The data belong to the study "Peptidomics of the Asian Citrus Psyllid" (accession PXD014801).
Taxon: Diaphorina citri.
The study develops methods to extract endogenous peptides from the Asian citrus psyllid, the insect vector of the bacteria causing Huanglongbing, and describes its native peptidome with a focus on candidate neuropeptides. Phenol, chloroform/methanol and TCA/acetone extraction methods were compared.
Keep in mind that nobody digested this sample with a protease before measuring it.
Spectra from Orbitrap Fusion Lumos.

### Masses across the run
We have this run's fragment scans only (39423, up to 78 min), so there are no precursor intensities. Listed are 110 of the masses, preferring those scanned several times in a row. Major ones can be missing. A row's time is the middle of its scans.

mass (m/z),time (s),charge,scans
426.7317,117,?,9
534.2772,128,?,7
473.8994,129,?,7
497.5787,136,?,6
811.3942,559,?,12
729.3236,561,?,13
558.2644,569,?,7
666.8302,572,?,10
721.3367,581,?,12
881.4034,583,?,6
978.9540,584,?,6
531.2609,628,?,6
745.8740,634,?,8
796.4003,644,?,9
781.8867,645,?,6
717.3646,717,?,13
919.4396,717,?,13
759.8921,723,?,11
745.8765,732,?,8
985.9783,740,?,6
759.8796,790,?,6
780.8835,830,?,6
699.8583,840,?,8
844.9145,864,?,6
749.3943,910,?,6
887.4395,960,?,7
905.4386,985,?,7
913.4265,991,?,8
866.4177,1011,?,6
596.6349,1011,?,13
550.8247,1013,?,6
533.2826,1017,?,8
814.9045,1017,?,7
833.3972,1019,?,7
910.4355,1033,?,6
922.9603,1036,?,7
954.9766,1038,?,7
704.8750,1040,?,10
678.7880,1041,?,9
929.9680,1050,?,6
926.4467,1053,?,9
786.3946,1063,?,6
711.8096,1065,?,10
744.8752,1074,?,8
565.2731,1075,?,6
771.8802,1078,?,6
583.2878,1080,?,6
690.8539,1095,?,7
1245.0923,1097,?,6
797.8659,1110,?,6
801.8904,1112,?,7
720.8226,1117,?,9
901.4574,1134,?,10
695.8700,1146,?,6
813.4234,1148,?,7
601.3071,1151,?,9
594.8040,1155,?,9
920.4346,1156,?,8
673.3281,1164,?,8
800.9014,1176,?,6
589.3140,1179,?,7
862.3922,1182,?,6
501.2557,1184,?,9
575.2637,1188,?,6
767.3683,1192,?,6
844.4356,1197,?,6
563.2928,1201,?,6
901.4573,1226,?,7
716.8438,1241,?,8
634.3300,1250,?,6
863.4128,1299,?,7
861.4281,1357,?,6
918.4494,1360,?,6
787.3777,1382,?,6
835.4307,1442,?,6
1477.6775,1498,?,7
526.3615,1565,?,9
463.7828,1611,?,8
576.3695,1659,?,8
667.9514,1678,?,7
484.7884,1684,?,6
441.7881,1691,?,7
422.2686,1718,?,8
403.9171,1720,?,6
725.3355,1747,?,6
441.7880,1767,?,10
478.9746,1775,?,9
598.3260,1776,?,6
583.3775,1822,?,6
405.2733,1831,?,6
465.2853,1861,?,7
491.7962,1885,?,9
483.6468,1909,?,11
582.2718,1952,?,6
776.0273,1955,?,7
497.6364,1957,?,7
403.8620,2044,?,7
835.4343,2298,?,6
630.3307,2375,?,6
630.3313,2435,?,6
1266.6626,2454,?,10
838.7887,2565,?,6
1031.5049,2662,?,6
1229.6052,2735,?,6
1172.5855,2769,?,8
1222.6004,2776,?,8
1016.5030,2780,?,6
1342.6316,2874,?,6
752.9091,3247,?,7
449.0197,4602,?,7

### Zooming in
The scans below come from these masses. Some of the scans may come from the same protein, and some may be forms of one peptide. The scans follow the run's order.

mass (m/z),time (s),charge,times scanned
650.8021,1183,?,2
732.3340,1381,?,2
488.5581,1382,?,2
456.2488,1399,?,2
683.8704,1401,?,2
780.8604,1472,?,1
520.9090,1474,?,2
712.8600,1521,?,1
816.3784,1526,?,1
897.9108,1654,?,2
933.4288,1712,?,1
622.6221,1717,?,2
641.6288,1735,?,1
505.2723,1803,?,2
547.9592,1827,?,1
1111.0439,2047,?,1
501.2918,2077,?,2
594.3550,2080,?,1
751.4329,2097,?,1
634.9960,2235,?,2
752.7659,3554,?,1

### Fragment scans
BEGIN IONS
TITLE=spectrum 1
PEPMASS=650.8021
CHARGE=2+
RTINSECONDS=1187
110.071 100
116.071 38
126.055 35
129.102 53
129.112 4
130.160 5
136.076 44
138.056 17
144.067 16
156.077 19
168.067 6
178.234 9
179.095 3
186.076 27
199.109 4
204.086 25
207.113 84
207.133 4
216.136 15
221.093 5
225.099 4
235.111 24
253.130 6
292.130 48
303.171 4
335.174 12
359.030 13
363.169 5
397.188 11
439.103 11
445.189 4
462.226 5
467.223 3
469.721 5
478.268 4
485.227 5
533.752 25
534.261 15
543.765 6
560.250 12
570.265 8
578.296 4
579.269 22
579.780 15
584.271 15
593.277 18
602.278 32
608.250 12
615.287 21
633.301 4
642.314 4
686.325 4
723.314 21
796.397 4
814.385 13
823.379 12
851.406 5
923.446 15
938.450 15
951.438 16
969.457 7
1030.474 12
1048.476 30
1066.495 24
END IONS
Proposed sequence: AYGASKYYGSHP
Assignment confidence: high, 99%
From: Cuticle protein 12.5-like isoform X1 (LOC103514025, A0A1S3D9B9)
Fragment ions: 110.071 = H immonium | 116.071 = y1 | 136.076 = Y immonium | 207.113 = a2 | 216.136 = internal SK | 221.093 = internal YG | 225.099 = internal SH | 235.111 = b2 | 253.130 = y2 | 292.130 = b3 | 335.174 = a4 | 363.169 = b4 | 397.188 = y4 | 469.721 = y8++ | 533.752 = y10++ | 560.250 = y5 | 578.296 = b6 | 584.271 = b11-H2O++ | 593.277 = b11++ | 615.287 = y11++ | 723.314 = y6 | 851.406 = y7 | 938.450 = y8 | 1030.474 = b10-H2O | 1048.476 = b10 | 1066.495 = y10

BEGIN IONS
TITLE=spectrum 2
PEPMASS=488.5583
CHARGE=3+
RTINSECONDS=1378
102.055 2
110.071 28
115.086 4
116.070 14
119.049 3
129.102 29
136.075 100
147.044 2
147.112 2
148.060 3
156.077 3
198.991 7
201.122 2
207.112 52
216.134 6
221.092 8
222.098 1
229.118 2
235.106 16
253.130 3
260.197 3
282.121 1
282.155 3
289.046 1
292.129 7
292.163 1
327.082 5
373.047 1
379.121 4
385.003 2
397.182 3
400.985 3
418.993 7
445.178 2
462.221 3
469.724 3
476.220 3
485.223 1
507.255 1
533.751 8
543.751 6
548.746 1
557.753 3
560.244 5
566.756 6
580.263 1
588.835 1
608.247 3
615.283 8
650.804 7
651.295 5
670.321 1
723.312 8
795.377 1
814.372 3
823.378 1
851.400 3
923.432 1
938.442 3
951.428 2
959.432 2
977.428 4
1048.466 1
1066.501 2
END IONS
Relative to scan 1, this peptide measures about 163.06 Da heavier. Shared peaks include scan 1's y5, y6, y7, y8, y8++, y10, y10++ and y11++.
Proposed sequence: YAYGASKYYGSHP
Assignment confidence: high, 99%
From: Cuticle protein 12.5-like isoform X1 (LOC103514025, A0A1S3D9B9)
Fragment ions: 110.071 = H immonium | 116.070 = y1 | 136.075 = Y immonium | 207.112 = a2 | 216.134 = internal SK | 221.092 = internal YG | 235.106 = b2 | 253.130 = y2 | 282.121 = internal GSH | 292.129 = internal AYG | 397.182 = y4 | 469.724 = y8++ | 533.751 = y10++ | 560.244 = y5 | 615.283 = y11++ | 650.804 = y12++ | 723.312 = y6 | 851.400 = y7 | 938.442 = y8 | 1048.466 = y10-H2O | 1066.501 = y10

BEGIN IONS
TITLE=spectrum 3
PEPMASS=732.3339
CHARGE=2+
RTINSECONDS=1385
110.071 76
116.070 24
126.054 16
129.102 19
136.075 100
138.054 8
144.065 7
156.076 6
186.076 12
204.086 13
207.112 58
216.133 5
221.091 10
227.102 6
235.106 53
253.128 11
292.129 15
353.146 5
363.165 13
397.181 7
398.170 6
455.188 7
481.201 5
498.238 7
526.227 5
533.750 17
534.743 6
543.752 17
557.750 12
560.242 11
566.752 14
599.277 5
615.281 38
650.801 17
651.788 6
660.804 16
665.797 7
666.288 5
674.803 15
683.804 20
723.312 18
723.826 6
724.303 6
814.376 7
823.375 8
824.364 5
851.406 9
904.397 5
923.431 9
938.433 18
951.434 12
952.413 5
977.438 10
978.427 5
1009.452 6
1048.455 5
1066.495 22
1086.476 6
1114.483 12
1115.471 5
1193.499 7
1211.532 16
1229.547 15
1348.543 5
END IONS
The same neutral mass as scan 2, in a different charge state and at about the same time. Recurring here: that scan's y5, y6, y7, y8, y10, y10++, y11++ and y12++.
Proposed sequence: YAYGASKYYGSHP
Assignment confidence: high, 99%
From: Cuticle protein 12.5-like isoform X1 (LOC103514025, A0A1S3D9B9)
Fragment ions: 110.071 = H immonium | 116.070 = y1 | 136.075 = Y immonium | 207.112 = a2 | 216.133 = internal SK | 221.091 = internal YG | 235.106 = b2 | 253.128 = y2 | 292.129 = internal AYG | 363.165 = internal AYGA | 397.181 = y4 | 398.170 = b3 | 455.188 = b4 | 526.227 = b5 | 533.750 = y10++ | 560.242 = y5 | 615.281 = y11++ | 650.801 = y12++ | 665.797 = b12-H2O++ | 666.288 = b12-NH3++ | 674.803 = b12++ | 723.312 = y6 | 723.826 = parent-NH3++ | 851.406 = y7 | 938.433 = y8 | 1066.495 = y10 | 1211.532 = b11 | 1229.547 = y11

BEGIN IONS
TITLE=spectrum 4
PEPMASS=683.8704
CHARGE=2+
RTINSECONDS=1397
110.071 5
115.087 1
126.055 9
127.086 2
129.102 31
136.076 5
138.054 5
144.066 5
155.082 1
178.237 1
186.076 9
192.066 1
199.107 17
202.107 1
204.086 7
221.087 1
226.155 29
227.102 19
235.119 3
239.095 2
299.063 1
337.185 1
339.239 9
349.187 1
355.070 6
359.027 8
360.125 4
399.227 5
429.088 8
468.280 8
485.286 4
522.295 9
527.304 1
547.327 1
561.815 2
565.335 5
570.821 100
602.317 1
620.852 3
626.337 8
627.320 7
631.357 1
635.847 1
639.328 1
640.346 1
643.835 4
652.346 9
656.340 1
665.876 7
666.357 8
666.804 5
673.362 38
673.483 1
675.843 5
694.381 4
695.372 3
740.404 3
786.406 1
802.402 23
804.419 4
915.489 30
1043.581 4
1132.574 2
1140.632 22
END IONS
Proposed sequence: PEPKIEPQVSRS
Assignment confidence: high, 99%
From: ATP synthase-coupling factor 6, mitochondrial (LOC103507338, A0A1S3CXW6)
Fragment ions: 199.107 = a2 | 226.155 = internal PK | 227.102 = b2 | 337.185 = y6++ | 339.239 = internal PKI | 349.187 = y3 | 468.280 = internal EPKI | 522.295 = y9++ | 547.327 = b5-H2O | 561.815 = y10-H2O++ | 565.335 = b5 | 570.821 = y10++ | 626.337 = y11-H2O++ | 656.340 = y6-NH3 | 673.362 = y6 | 694.381 = b6 | 802.402 = y7 | 915.489 = y8 | 1043.581 = y9 | 1140.632 = y10

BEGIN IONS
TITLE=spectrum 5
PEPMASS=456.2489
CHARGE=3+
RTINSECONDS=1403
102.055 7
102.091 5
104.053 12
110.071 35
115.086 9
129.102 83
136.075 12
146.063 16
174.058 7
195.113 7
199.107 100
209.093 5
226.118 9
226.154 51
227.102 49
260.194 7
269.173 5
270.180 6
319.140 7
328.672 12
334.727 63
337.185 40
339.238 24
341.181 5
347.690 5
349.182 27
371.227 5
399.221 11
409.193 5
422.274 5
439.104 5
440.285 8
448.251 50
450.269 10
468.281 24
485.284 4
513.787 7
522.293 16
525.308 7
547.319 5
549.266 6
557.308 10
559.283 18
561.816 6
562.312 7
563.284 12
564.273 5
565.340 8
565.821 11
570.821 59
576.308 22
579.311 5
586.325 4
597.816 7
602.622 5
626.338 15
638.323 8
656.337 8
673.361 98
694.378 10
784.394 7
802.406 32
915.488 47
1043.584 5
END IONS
The same neutral mass as scan 4, at another charge and at about the same time. Shared peaks include that scan's y3, y6, y6++, y7, y8, y9, y9++ and y10++.
Proposed sequence: PEPKIEPQVSRS
Assignment confidence: high, 99%
From: ATP synthase-coupling factor 6, mitochondrial (LOC103507338, A0A1S3CXW6)
Fragment ions: 102.055 = E immonium | 199.107 = a2 | 209.093 = b2-H2O | 226.118 = internal PQ | 226.154 = internal PK | 227.102 = b2 | 328.672 = y6-NH3++ | 337.185 = y6++ | 339.238 = internal PKI | 347.690 = b6++ | 349.182 = y3 | 371.227 = internal KIE | 448.251 = y4 | 468.281 = internal EPKI | 513.787 = y9-NH3++ | 522.293 = y9++ | 547.319 = b5-H2O | 559.283 = y5-NH3 | 561.816 = y10-H2O++ | 562.312 = y10-NH3++ | 565.340 = b5 | 570.821 = y10++ | 576.308 = y5 | 626.338 = y11-H2O++ | 656.337 = y6-NH3 | 673.361 = y6 | 694.378 = b6 | 784.394 = y7-H2O | 802.406 = y7 | 915.488 = y8 | 1043.584 = y9

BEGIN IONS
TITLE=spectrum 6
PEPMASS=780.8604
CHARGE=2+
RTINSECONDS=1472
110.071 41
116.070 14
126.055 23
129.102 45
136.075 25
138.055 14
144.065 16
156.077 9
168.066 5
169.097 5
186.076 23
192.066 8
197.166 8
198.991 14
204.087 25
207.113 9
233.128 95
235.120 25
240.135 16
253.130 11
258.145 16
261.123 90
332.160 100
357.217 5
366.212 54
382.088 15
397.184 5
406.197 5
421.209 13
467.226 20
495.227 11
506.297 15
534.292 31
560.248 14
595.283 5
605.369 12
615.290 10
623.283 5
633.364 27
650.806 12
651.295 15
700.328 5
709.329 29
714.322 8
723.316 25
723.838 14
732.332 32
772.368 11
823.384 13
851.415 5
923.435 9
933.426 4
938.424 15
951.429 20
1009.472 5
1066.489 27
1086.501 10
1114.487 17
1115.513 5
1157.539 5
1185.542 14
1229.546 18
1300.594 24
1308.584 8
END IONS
Relative to scan 3, this peptide measures about 97.05 Da heavier. Shared peaks include scan 3's y5, y6, y7, y8, y10, y11, y11++ and y12++. Shifted by that mass: that scan's b2 to 332.160 (b3 here), b3 to 495.227 (b4 here), b5 to 623.283 (b6 here), b11 to 1308.584 (b12 here).
Proposed sequence: PYAYGASKYYGSHP
Assignment confidence: high, 99%
From: Cuticle protein 12.5-like isoform X1 (LOC103514025, A0A1S3D9B9)
Fragment ions: 110.071 = H immonium | 116.070 = y1 | 136.075 = Y immonium | 233.128 = a2 | 235.120 = y2-H2O | 253.130 = y2 | 261.123 = b2 | 332.160 = b3 | 397.184 = y4 | 467.226 = a4 | 495.227 = b4 | 560.248 = y5 | 595.283 = a6 | 615.290 = y11++ | 623.283 = b6 | 650.806 = y12++ | 714.322 = b13-H2O++ | 723.316 = y6 | 732.332 = y13++ | 851.415 = y7 | 938.424 = y8 | 1009.472 = y9 | 1066.489 = y10 | 1229.546 = y11 | 1300.594 = y12 | 1308.584 = b12

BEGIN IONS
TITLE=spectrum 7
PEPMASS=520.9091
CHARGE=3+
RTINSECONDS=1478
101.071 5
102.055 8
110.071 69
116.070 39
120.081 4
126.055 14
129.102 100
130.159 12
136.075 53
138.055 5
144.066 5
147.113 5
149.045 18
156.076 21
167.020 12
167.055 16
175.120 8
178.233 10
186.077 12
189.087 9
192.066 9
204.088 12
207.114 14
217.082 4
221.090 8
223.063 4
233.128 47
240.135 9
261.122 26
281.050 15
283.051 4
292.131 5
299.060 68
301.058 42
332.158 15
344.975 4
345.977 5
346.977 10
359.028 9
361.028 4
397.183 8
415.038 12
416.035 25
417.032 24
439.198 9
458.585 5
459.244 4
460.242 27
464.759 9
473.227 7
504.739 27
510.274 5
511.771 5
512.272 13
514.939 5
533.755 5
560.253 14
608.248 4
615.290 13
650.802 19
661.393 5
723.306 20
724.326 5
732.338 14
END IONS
The same neutral mass as scan 6, at another charge and at about the same time. Recurring here: scan 6's b3, y1, y4, y5, y6, y11++, y12++ and y13++.
Proposed sequence: PYAYGASKYYGSHP
Assignment confidence: high, 99%
From: Cuticle protein 12.5-like isoform X1 (LOC103514025, A0A1S3D9B9)
Fragment ions: 110.071 = H immonium | 116.070 = y1 | 136.075 = Y immonium | 233.128 = a2 | 261.122 = b2 | 292.131 = internal AYG | 332.158 = b3 | 397.183 = y4 | 533.755 = y10++ | 560.253 = y5 | 615.290 = y11++ | 650.802 = y12++ | 723.306 = y6 | 732.338 = y13++

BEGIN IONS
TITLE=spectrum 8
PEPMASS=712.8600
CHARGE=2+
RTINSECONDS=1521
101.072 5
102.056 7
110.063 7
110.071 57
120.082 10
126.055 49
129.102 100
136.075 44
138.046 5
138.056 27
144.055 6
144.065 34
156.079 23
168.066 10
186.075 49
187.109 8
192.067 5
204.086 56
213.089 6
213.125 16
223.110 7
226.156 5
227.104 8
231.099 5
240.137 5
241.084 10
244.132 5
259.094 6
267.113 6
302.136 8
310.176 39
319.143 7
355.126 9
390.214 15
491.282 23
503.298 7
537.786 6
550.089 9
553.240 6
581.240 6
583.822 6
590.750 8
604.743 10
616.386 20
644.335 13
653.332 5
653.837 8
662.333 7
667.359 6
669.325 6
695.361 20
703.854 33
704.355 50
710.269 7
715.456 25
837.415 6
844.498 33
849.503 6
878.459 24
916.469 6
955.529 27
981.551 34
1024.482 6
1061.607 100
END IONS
Proposed sequence: EENAHEVLIRNT
Assignment confidence: high, 99%
From: Pleiotrophin-A-like isoform X1 (LOC103512635, A0A1S4EFZ1)
Fragment ions: 102.056 = a1 | 110.071 = H immonium | 231.099 = a2 | 241.084 = b2-H2O | 259.094 = b2 | 355.126 = b3-H2O | 390.214 = y3 | 491.282 = y8++ | 503.298 = y4 | 553.240 = a5 | 581.240 = b5 | 583.822 = y10++ | 616.386 = y5 | 644.335 = b11-H2O++ | 653.332 = b11++ | 653.837 = b11++ isotope | 703.854 = parent-H2O++ | 704.355 = parent-NH3++ | 710.269 = b6 | 715.456 = y6 | 844.498 = y7 | 981.551 = y8

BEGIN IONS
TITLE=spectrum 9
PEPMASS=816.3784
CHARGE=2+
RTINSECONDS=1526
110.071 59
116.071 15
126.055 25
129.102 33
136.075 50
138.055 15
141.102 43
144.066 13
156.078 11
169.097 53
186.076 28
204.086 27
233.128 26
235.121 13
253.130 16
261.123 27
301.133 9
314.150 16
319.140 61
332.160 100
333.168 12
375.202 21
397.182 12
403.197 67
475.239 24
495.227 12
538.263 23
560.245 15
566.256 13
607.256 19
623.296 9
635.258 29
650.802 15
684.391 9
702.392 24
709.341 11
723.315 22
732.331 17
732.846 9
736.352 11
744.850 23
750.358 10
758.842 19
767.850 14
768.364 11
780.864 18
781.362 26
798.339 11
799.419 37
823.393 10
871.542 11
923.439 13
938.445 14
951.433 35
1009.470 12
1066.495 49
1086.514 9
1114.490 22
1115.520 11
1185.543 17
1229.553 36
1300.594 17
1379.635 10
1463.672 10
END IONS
Against scan 6, the neutral mass is about 71.04 Da heavier. Shared peaks include scan 6's y6, y8, y9, y10, y11, y12, y12++ and y13++. Shifted by that mass: that scan's b2 to 332.160 (b3 here), b3 to 403.197 (b4 here), b4 to 566.256 (b5 here), b12 to 1379.635 (b13 here).
Proposed sequence: APYAYGASKYYGSHP
Assignment confidence: high, 99%
From: Cuticle protein 12.5-like isoform X1 (LOC103514025, A0A1S3D9B9)
Fragment ions: 110.071 = H immonium | 116.071 = y1 | 136.075 = Y immonium | 141.102 = a2 | 169.097 = b2 | 233.128 = internal PY-CO | 235.121 = y2-H2O | 253.130 = y2 | 261.123 = internal PY | 314.150 = b3-H2O | 332.160 = b3 | 375.202 = a4 | 397.182 = y4 | 403.197 = b4 | 538.263 = a5 | 560.245 = y5 | 566.256 = b5 | 650.802 = y12++ | 723.315 = y6 | 732.331 = y13++ | 758.842 = b14++ | 780.864 = y14++ | 781.362 = b8 | 938.445 = y8 | 1009.470 = y9 | 1066.495 = y10 | 1229.553 = y11 | 1300.594 = y12 | 1379.635 = b13 | 1463.672 = y13

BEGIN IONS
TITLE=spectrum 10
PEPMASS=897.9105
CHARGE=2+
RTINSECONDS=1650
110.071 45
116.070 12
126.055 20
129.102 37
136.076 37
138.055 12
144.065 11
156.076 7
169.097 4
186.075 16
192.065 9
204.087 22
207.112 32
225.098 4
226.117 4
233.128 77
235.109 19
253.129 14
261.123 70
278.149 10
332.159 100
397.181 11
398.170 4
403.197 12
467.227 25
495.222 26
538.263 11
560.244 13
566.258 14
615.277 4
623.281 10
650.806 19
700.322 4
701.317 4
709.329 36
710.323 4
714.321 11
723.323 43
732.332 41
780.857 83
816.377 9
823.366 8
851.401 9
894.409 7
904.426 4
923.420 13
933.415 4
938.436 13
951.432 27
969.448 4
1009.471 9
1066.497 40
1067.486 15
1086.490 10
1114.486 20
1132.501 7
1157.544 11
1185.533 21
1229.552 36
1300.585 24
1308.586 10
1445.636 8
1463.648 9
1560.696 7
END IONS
Relative to scan 9, the neutral mass is about 163.06 Da heavier. Recurring here: scan 9's y9, y10, y11, y12, y12++, y13, y13++ and y14++. Moved by the same mass: scan 9's b2 to 332.159 (b3 here), b3 to 495.222 (b4 here), b4 to 566.258 (b5 here).
Proposed sequence: YAPYAYGASKYYGSHP
Assignment confidence: high, 99%
From: Cuticle protein 12.5-like isoform X1 (LOC103514025, A0A1S3D9B9)
Fragment ions: 110.071 = H immonium | 116.070 = y1 | 136.076 = Y immonium | 169.097 = internal AP | 207.112 = a2 | 225.098 = internal SH | 233.128 = internal PY-CO | 235.109 = b2 | 253.129 = y2 | 261.123 = internal PY | 332.159 = b3 | 397.181 = y4 | 398.170 = internal YAY | 403.197 = internal APYA | 467.227 = a4 | 495.222 = b4 | 538.263 = a5 | 560.244 = y5 | 566.258 = b5 | 615.277 = y11++ | 623.281 = internal PYAYGA | 650.806 = y12++ | 732.332 = y13++ | 780.857 = y14++ | 816.377 = y15++ | 851.401 = y7 | 938.436 = y8 | 1009.471 = y9 | 1066.497 = y10 | 1229.552 = y11 | 1300.585 = y12 | 1445.636 = y13-H2O | 1463.648 = y13 | 1560.696 = y14

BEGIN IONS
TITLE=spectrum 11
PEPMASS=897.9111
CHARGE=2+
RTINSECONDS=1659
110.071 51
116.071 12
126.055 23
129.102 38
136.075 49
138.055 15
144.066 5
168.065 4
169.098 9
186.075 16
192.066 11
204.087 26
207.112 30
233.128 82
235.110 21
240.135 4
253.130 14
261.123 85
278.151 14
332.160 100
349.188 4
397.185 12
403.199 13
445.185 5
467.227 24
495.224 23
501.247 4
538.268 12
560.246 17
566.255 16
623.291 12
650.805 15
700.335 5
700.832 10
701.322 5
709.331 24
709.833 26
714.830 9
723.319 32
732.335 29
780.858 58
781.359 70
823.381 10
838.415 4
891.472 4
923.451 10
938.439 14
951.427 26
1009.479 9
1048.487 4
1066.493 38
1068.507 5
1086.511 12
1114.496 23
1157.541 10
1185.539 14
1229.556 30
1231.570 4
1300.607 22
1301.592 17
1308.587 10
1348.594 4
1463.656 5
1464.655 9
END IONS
The same precursor as scan 10 and at about the same time. Shared peaks include scan 10's y9, y10, y11, y12, y12++, y13, y13++ and y14++.
Proposed sequence: YAPYAYGASKYYGSHP
Assignment confidence: high, 99%
From: Cuticle protein 12.5-like isoform X1 (LOC103514025, A0A1S3D9B9)
Fragment ions: 110.071 = H immonium | 116.071 = y1 | 136.075 = Y immonium | 169.098 = internal AP | 207.112 = a2 | 233.128 = internal PY-CO | 235.110 = b2 | 253.130 = y2 | 261.123 = internal PY | 332.160 = b3 | 397.185 = y4 | 403.199 = internal APYA | 445.185 = internal YGSH | 467.227 = a4 | 495.224 = b4 | 538.268 = a5 | 560.246 = y5 | 566.255 = b5 | 650.805 = y12++ | 723.319 = y6 | 732.335 = y13++ | 780.858 = y14++ | 781.359 = y14++ isotope | 938.439 = y8 | 1009.479 = y9 | 1048.487 = y10-H2O | 1066.493 = y10 | 1229.556 = y11 | 1300.607 = y12 | 1463.656 = y13 | 1464.655 = y13 isotope

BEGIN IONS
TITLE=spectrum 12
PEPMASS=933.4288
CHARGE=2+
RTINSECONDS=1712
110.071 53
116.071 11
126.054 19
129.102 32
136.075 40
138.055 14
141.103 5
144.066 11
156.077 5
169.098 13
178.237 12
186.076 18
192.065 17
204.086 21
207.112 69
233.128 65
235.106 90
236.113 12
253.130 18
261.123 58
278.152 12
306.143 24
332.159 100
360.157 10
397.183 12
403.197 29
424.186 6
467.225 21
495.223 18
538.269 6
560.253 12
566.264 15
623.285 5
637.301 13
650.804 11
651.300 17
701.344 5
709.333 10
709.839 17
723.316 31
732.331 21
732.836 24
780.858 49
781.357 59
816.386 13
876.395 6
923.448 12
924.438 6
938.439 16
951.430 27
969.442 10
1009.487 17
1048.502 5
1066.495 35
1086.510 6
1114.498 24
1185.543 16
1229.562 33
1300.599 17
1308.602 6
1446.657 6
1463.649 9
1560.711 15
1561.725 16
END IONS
Compared with scan 11, this peptide measures about 71.04 Da heavier. Shared peaks include scan 11's y9, y10, y11, y12, y12++, y13, y13++ and y14++. Shifted by that mass: scan 11's b2 to 306.143 (b3 here), b3 to 403.197 (b4 here), b4 to 566.264 (b5 here), b5 to 637.301 (b6 here).
Proposed sequence: AYAPYAYGASKYYGSHP
Assignment confidence: high, 99%
From: Cuticle protein 12.5-like isoform X1 (LOC103514025, A0A1S3D9B9)
Fragment ions: 110.071 = H immonium | 116.071 = y1 | 136.075 = Y immonium | 141.103 = internal AP-CO | 169.098 = internal AP | 207.112 = a2 | 233.128 = internal PY-CO | 235.106 = b2 | 253.130 = y2 | 261.123 = internal PY | 278.152 = a3 | 306.143 = b3 | 332.159 = internal YAP | 397.183 = y4 | 403.197 = b4 | 495.223 = internal YAPY | 538.269 = a5 | 560.253 = y5 | 566.264 = b5 | 623.285 = internal PYAYGA | 637.301 = b6 | 650.804 = y12++ | 651.300 = y12++ isotope | 723.316 = y6 | 732.331 = y13++ | 732.836 = y13++ isotope | 780.858 = y14++ | 781.357 = y14++ isotope | 816.386 = y15++ | 924.438 = parent-H2O++ | 938.439 = y8 | 1009.487 = y9 | 1048.502 = y10-H2O | 1066.495 = y10 | 1229.562 = y11 | 1300.599 = y12 | 1446.657 = y13-NH3 | 1463.649 = y13 | 1560.711 = y14 | 1561.725 = y14 isotope

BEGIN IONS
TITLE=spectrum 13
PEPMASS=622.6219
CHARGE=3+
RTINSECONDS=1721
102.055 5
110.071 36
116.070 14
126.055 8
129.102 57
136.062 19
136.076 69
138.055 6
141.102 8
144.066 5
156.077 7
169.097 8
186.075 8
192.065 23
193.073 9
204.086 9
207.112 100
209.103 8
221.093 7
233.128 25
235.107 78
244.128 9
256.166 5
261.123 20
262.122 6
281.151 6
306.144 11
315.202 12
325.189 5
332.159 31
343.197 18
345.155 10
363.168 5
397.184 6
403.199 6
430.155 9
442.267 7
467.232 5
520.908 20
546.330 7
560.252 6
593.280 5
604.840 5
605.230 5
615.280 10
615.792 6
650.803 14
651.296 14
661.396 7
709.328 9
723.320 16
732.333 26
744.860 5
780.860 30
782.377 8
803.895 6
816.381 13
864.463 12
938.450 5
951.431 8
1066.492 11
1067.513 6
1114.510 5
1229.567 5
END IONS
The same neutral mass as scan 12, at another charge and at about the same time. Recurring here: that scan's y6, y8, y10, y11, y12++, y13++, y14++ and y15++.
Proposed sequence: AYAPYAYGASKYYGSHP
Assignment confidence: high, 99%
From: Cuticle protein 12.5-like isoform X1 (LOC103514025, A0A1S3D9B9)
Fragment ions: 110.071 = H immonium | 116.070 = y1 | 136.076 = Y immonium | 141.102 = internal AP-CO | 169.097 = internal AP | 207.112 = a2 | 221.093 = internal YG | 233.128 = internal PY-CO | 235.107 = b2 | 261.123 = internal PY | 306.144 = b3 | 332.159 = internal YAP | 363.168 = internal AYGA | 397.184 = y4 | 403.199 = b4 | 520.908 = y14+++ | 560.252 = y5 | 615.280 = y11++ | 650.803 = y12++ | 723.320 = y6 | 732.333 = y13++ | 780.860 = y14++ | 816.381 = y15++ | 938.450 = y8 | 1066.492 = y10 | 1229.567 = y11

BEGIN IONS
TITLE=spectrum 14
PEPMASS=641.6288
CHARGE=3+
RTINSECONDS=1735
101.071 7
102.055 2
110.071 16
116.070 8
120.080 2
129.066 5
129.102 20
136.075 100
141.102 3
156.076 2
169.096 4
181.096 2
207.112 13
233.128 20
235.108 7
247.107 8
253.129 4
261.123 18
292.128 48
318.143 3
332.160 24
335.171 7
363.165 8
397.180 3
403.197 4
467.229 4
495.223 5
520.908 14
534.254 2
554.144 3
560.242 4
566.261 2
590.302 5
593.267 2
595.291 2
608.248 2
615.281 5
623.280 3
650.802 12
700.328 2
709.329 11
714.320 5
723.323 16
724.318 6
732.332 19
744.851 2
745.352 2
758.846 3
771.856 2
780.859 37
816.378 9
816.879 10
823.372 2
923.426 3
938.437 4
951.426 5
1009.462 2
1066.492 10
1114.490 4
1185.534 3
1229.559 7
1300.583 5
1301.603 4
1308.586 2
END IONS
Compared with scan 13, the neutral mass is about 57.02 Da heavier. The peaks in common include that scan's y8, y10, y11, y11++, y12++, y13++, y14++ and y15++. Shifted by that mass: scan 13's b2 to 292.128 (b3 here), b3 to 363.165 (b4 here).
Proposed sequence: GAYAPYAYGASKYYGSHP
Assignment confidence: high, 99%
From: Cuticle protein 12.5-like isoform X1 (LOC103514025, A0A1S3D9B9)
Fragment ions: 101.071 = a2 | 110.071 = H immonium | 116.070 = y1 | 129.066 = b2 | 136.075 = Y immonium | 141.102 = internal AP-CO | 169.096 = internal AP | 207.112 = internal AY-CO | 233.128 = internal PY-CO | 235.108 = internal AY | 253.129 = y2 | 261.123 = internal PY | 292.128 = b3 | 332.160 = internal YAP | 335.171 = a4 | 363.165 = b4 | 397.180 = y4 | 403.197 = internal AYAP | 495.223 = internal YAPY | 560.242 = y5 | 615.281 = y11++ | 623.280 = b6 | 650.802 = y12++ | 732.332 = y13++ | 771.856 = y14-H2O++ | 780.859 = y14++ | 816.378 = y15++ | 816.879 = y15++ isotope | 938.437 = y8 | 1009.462 = y9 | 1066.492 = y10 | 1229.559 = y11 | 1300.583 = y12

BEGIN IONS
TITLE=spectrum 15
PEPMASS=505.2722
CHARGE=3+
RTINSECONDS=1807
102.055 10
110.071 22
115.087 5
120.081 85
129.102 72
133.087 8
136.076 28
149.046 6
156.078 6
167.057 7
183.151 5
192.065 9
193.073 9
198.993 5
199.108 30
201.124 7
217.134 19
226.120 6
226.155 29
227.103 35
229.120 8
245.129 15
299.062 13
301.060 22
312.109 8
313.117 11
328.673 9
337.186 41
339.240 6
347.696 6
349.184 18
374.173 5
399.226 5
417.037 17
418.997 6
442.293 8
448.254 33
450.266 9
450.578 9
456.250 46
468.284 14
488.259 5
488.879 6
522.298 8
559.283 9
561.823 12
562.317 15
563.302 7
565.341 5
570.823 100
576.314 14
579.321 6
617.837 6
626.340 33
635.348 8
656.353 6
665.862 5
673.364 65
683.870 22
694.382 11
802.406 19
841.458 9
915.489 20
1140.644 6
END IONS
Compared with scan 4, this peptide measures about 147.07 Da heavier. The peaks in common include that scan's y3, y6, y6++, y7, y8, y9++, y10 and y10++. Moved by the same mass: that scan's b2 to 374.173 (b3 here), b6 to 841.458 (b7 here).
Proposed sequence: FPEPKIEPQVSRS
Assignment confidence: high, 99%
From: ATP synthase-coupling factor 6, mitochondrial (LOC103507338, A0A1S3CXW6)
Fragment ions: 102.055 = E immonium | 120.081 = F immonium | 199.108 = internal PE-CO | 217.134 = a2 | 226.120 = internal PQ | 226.155 = internal PK | 227.103 = internal PE | 245.129 = b2 | 328.673 = y6-NH3++ | 337.186 = y6++ | 339.240 = internal PKI | 347.696 = b6-H2O++ | 349.184 = y3 | 374.173 = b3 | 448.254 = y4 | 456.250 = y12+++ | 468.284 = internal EPKI | 522.298 = y9++ | 559.283 = y5-NH3 | 561.823 = y10-H2O++ | 562.317 = y10-NH3++ | 570.823 = y10++ | 576.314 = y5 | 617.837 = b11-H2O++ | 626.340 = y11-H2O++ | 635.348 = y11++ | 673.364 = y6 | 683.870 = y12++ | 694.382 = b6-H2O | 802.406 = y7 | 841.458 = b7 | 915.489 = y8 | 1140.644 = y10

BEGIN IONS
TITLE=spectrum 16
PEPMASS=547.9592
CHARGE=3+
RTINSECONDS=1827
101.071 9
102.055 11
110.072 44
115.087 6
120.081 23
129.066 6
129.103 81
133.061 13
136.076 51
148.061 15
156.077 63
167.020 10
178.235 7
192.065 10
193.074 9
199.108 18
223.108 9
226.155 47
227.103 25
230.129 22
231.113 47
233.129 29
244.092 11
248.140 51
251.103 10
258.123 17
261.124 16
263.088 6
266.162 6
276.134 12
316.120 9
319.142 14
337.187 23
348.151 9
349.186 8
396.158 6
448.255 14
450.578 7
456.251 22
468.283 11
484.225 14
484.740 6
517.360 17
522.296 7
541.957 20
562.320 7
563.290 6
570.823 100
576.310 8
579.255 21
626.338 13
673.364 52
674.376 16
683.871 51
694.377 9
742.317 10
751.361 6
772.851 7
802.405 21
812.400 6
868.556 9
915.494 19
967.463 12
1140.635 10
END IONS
Compared with scan 15, the neutral mass is about 128.06 Da heavier. Recurring here: that scan's y6++, y7, y8, y9++, y10, y10++, y12++ and y12+++.
Proposed sequence: QFPEPKIEPQVSRS
Assignment confidence: high, 99%
From: ATP synthase-coupling factor 6, mitochondrial (LOC103507338, A0A1S3CXW6)
Fragment ions: 101.071 = a1 | 102.055 = E immonium | 120.081 = F immonium | 248.140 = a2 | 258.123 = b2-H2O | 276.134 = b2 | 337.187 = y6++ | 349.186 = y3 | 448.255 = y4 | 456.251 = y12+++ | 468.283 = internal EPKI | 484.225 = b4-H2O | 522.296 = y9++ | 541.957 = parent-H2O+++ | 562.320 = y10-NH3++ | 570.823 = y10++ | 576.310 = y5 | 626.338 = y11-H2O++ | 673.364 = y6 | 683.871 = y12++ | 694.377 = internal PEPKIE | 802.405 = y7 | 915.494 = y8 | 1140.635 = y10

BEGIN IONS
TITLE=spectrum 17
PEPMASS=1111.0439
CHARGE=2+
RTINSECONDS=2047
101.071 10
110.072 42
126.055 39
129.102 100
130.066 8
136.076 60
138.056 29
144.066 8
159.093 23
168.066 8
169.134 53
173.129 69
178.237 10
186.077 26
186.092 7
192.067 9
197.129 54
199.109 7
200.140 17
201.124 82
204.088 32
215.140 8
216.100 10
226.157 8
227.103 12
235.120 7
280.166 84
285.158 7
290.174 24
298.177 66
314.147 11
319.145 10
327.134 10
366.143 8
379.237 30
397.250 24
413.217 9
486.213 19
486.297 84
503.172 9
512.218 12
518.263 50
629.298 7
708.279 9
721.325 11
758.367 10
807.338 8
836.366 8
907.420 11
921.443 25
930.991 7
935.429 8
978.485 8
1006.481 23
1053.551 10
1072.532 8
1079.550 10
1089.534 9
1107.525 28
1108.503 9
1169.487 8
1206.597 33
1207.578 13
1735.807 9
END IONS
Proposed sequence: TVAKDGGEYWVGQQSEPVTVA
Assignment confidence: fairly high, 90%
From: Defense protein Hdd11 (LOC103508820, A0A1S3D1V1)
Fragment ions: 101.071 = Q immonium | 136.076 = Y immonium | 159.093 = W immonium | 173.129 = a2 | 201.124 = b2 | 280.166 = internal PVT-H2O | 285.158 = internal VGQ | 290.174 = y3 | 298.177 = internal PVT | 314.147 = internal GQQ | 397.250 = internal PVTV | 413.217 = internal VGQQ | 486.297 = y5 | 758.367 = b8 | 921.443 = b9 | 1107.525 = b10 | 1206.597 = b11 | 1735.807 = b16

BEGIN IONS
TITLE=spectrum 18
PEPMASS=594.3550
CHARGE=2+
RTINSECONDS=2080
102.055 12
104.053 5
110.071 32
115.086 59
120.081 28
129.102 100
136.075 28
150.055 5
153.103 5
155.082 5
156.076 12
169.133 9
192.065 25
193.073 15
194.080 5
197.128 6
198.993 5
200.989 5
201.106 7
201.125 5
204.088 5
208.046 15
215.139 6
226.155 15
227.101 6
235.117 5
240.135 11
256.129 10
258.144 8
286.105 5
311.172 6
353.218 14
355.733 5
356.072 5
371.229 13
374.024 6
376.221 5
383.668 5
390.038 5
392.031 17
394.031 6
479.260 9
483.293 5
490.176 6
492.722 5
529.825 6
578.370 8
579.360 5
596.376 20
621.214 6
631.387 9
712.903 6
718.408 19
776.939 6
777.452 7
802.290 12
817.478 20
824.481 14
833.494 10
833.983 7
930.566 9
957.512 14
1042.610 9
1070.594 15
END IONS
Proposed sequence: [Acetyl]-SKLVSGVVAASK
Assignment confidence: high, 98%
From: ATP synthase subunit g (LOC103517650, Q0PXW4)
Fragment ions: 102.055 = a1 | 129.102 = y1-H2O | 240.135 = b2-H2O | 258.144 = b2 | 353.218 = b3-H2O | 371.229 = b3 | 376.221 = y4 | 529.825 = y11++ | 631.387 = y7 | 718.408 = y8 | 817.478 = y9 | 930.566 = y10

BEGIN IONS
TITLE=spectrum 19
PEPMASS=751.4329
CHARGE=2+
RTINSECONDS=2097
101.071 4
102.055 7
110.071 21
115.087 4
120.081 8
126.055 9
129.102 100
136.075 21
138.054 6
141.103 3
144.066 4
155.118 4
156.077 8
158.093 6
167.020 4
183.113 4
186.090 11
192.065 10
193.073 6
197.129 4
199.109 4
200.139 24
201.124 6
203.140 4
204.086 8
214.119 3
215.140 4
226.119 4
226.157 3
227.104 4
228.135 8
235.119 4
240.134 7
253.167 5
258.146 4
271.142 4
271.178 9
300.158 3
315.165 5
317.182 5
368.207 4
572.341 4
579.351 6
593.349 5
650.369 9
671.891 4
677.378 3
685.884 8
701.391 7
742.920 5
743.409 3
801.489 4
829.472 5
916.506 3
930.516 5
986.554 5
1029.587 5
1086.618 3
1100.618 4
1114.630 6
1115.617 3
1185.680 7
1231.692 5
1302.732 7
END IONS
Proposed sequence: AKASTLEKSLGVNAL
Assignment confidence: high, 99%
From: Keratin-associated protein 5-3-like (LOC103514453, A0A1S3DA26) (or a close relative)
Fragment ions: 102.055 = E immonium | 183.113 = b2-NH3 | 200.139 = b2 | 203.140 = y2 | 240.134 = internal SLG-H2O | 253.167 = b3-H2O | 258.146 = internal SLG | 271.142 = internal GVN | 271.178 = b3 | 300.158 = y3-NH3 | 317.182 = y3 | 572.341 = b6 | 593.349 = b12++ | 650.369 = b13++ | 677.378 = b14-NH3++ | 685.884 = b14++ | 701.391 = b7 | 742.920 = parent-NH3++ | 801.489 = y8 | 829.472 = b8 | 916.506 = b9 | 930.516 = y9 | 1029.587 = b10 | 1086.618 = b11 | 1185.680 = b12 | 1231.692 = y12 | 1302.732 = y13

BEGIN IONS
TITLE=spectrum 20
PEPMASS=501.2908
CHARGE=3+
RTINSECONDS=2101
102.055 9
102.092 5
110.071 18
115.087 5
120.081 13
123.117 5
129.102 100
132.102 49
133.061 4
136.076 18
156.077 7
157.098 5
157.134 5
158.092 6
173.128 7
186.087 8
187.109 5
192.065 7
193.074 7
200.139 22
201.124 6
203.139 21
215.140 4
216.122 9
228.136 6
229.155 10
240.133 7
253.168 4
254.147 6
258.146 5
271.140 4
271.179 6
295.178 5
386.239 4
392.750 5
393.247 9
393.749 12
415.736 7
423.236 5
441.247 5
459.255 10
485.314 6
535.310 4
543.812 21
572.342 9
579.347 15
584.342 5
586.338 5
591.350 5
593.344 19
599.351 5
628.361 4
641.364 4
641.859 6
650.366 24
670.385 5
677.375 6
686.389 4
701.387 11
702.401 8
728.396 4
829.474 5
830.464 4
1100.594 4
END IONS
Same neutral mass as scan 19, at another charge and at about the same time. Shared peaks include scan 19's b2, b3, b6, b7, b8, b12++, b13++ and y2.
Proposed sequence: AKASTLEKSLGVNAL
Assignment confidence: high, 99%
From: Keratin-associated protein 5-3-like (LOC103514453, A0A1S3DA26) (or a close relative)
Fragment ions: 102.055 = E immonium | 132.102 = y1 | 200.139 = b2 | 203.139 = y2 | 240.133 = internal SLG-H2O | 253.168 = b3-H2O | 254.147 = b3-NH3 | 258.146 = internal SLG | 271.140 = internal GVN | 271.179 = b3 | 386.239 = internal KSLG | 441.247 = b5-H2O | 459.255 = b5 | 543.812 = b11++ | 572.342 = b6 | 584.342 = b12-H2O++ | 593.344 = b12++ | 641.364 = b13-H2O++ | 641.859 = b13-NH3++ | 650.366 = b13++ | 677.375 = b14-NH3++ | 701.387 = b7 | 829.474 = b8

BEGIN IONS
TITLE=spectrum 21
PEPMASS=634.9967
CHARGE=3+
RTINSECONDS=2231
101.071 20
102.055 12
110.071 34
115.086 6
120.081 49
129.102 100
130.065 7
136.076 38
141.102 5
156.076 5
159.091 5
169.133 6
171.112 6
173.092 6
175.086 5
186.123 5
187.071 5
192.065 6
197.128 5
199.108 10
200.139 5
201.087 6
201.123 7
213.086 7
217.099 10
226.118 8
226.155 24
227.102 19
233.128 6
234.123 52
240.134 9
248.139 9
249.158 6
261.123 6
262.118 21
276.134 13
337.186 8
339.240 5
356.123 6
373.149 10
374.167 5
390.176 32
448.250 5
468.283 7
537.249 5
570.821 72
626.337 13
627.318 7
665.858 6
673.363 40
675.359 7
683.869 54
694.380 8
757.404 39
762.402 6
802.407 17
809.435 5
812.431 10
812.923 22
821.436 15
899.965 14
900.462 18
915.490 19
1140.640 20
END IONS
Against scan 16, this peptide measures about 261.11 Da heavier. Shared peaks include that scan's y4, y6, y6++, y7, y8, y10, y10++ and y12++. Shifted by that mass: scan 16's b2 to 537.249 (b4 here).
Proposed sequence: NFQFPEPKIEPQVSRS
Assignment confidence: high, 99%
From: ATP synthase-coupling factor 6, mitochondrial (LOC103507338, A0A1S3CXW6)
Fragment ions: 101.071 = Q immonium | 102.055 = E immonium | 120.081 = F immonium | 199.108 = internal PE-CO | 226.118 = internal PQ | 226.155 = internal PK | 227.102 = internal PE | 234.123 = a2 | 248.139 = internal FQ-CO | 262.118 = b2 | 276.134 = internal FQ | 337.186 = y6++ | 339.240 = internal PKI | 373.149 = b3-NH3 | 390.176 = b3 | 448.250 = y4 | 468.283 = internal EPKI | 537.249 = b4 | 570.821 = y10++ | 626.337 = y11-H2O++ | 673.363 = y6 | 675.359 = y12-NH3++ | 683.869 = y12++ | 694.380 = internal PEPKIE | 757.404 = y13++ | 802.407 = y7 | 812.431 = y14-H2O++ | 812.923 = y14-NH3++ | 821.436 = y14++ | 915.490 = y8 | 1140.640 = y10

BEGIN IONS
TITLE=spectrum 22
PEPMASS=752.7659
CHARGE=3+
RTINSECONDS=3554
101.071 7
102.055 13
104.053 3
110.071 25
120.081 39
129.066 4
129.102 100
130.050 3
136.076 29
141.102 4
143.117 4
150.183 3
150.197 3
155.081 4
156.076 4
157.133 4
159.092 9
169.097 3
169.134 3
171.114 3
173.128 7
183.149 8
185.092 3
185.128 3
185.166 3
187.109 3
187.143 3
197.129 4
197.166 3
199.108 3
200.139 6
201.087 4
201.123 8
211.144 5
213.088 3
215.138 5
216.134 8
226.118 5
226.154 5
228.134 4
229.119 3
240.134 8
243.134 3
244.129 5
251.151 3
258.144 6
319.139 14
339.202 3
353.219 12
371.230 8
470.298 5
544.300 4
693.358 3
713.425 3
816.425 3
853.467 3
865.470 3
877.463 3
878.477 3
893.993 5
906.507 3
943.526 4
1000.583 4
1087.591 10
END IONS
Proposed sequence: [Acetyl]-SKLVSGVVAASKPILANFLHY
Assignment confidence: fairly high, 90%
From: ATP synthase subunit g (LOC103517650, Q0PXW4)
Fragment ions: 102.055 = a1 | 110.071 = H immonium | 120.081 = F immonium | 130.050 = b1 | 136.076 = Y immonium | 226.118 = internal VSG-H2O | 240.134 = b2-H2O | 244.129 = internal VSG | 258.144 = b2 | 319.139 = y2 | 353.219 = b3-H2O | 371.230 = b3 | 470.298 = b4 | 544.300 = y9++ | 713.425 = b7 | 877.463 = y7 | 893.993 = y17++ | 943.526 = y18++ | 1087.591 = y9

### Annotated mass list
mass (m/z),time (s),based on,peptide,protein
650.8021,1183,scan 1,AYGASKYYGSHP,Cuticle protein 12.5-like isoform X1 (A0A1S3D9B9)
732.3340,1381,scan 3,YAYGASKYYGSHP,Cuticle protein 12.5-like isoform X1 (A0A1S3D9B9)
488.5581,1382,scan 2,YAYGASKYYGSHP,Cuticle protein 12.5-like isoform X1 (A0A1S3D9B9)
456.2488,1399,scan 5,PEPKIEPQVSRS,"ATP synthase-coupling factor 6, mitochondrial (A0A1S3CXW6)"
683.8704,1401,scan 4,PEPKIEPQVSRS,"ATP synthase-coupling factor 6, mitochondrial (A0A1S3CXW6)"
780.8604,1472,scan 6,PYAYGASKYYGSHP,Cuticle protein 12.5-like isoform X1 (A0A1S3D9B9)
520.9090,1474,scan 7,PYAYGASKYYGSHP,Cuticle protein 12.5-like isoform X1 (A0A1S3D9B9)
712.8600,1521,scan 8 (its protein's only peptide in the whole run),EENAHEVLIRNT,Pleiotrophin-A-like isoform X1 (A0A1S4EFZ1) (rests on one peptide)
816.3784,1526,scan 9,APYAYGASKYYGSHP,Cuticle protein 12.5-like isoform X1 (A0A1S3D9B9)
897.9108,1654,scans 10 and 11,YAPYAYGASKYYGSHP,Cuticle protein 12.5-like isoform X1 (A0A1S3D9B9)
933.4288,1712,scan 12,AYAPYAYGASKYYGSHP,Cuticle protein 12.5-like isoform X1 (A0A1S3D9B9)
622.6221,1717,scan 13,AYAPYAYGASKYYGSHP,Cuticle protein 12.5-like isoform X1 (A0A1S3D9B9)
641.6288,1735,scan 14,GAYAPYAYGASKYYGSHP,Cuticle protein 12.5-like isoform X1 (A0A1S3D9B9)
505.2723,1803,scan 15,FPEPKIEPQVSRS,"ATP synthase-coupling factor 6, mitochondrial (A0A1S3CXW6)"
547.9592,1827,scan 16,QFPEPKIEPQVSRS,"ATP synthase-coupling factor 6, mitochondrial (A0A1S3CXW6)"
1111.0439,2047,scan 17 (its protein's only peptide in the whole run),TVAKDGGEYWVGQQSEPVTVA,Defense protein Hdd11 (A0A1S3D1V1) (rests on one peptide)
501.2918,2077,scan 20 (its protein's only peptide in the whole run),AKASTLEKSLGVNAL,Keratin-associated protein 5-3-like (A0A1S3DA26) (or a close relative) (rests on one peptide)
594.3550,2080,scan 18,[Acetyl]-SKLVSGVVAASK,ATP synthase subunit g (Q0PXW4)
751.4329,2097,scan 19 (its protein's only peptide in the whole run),AKASTLEKSLGVNAL,Keratin-associated protein 5-3-like (A0A1S3DA26) (or a close relative) (rests on one peptide)
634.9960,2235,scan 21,NFQFPEPKIEPQVSRS,"ATP synthase-coupling factor 6, mitochondrial (A0A1S3CXW6)"
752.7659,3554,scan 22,[Acetyl]-SKLVSGVVAASKPILANFLHY,ATP synthase subunit g (Q0PXW4)

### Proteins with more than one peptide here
- Scans 1, 2, 3, 6, 7, 9, 10, 11, 12, 13 and 14: 7 peptides of Cuticle protein 12.5-like isoform X1 (LOC103514025, A0A1S3D9B9). These scans cover residues 180-197 of its 197 residues.
- Scans 4, 5, 15, 16 and 21: 4 peptides of ATP synthase-coupling factor 6, mitochondrial (LOC103507338, A0A1S3CXW6). These scans cover residues 91-106 of its 106 residues.
- Scans 18 and 22: 2 peptides of ATP synthase subunit g (LOC103517650, Q0PXW4). These scans cover residues 2-22 of its 92 residues.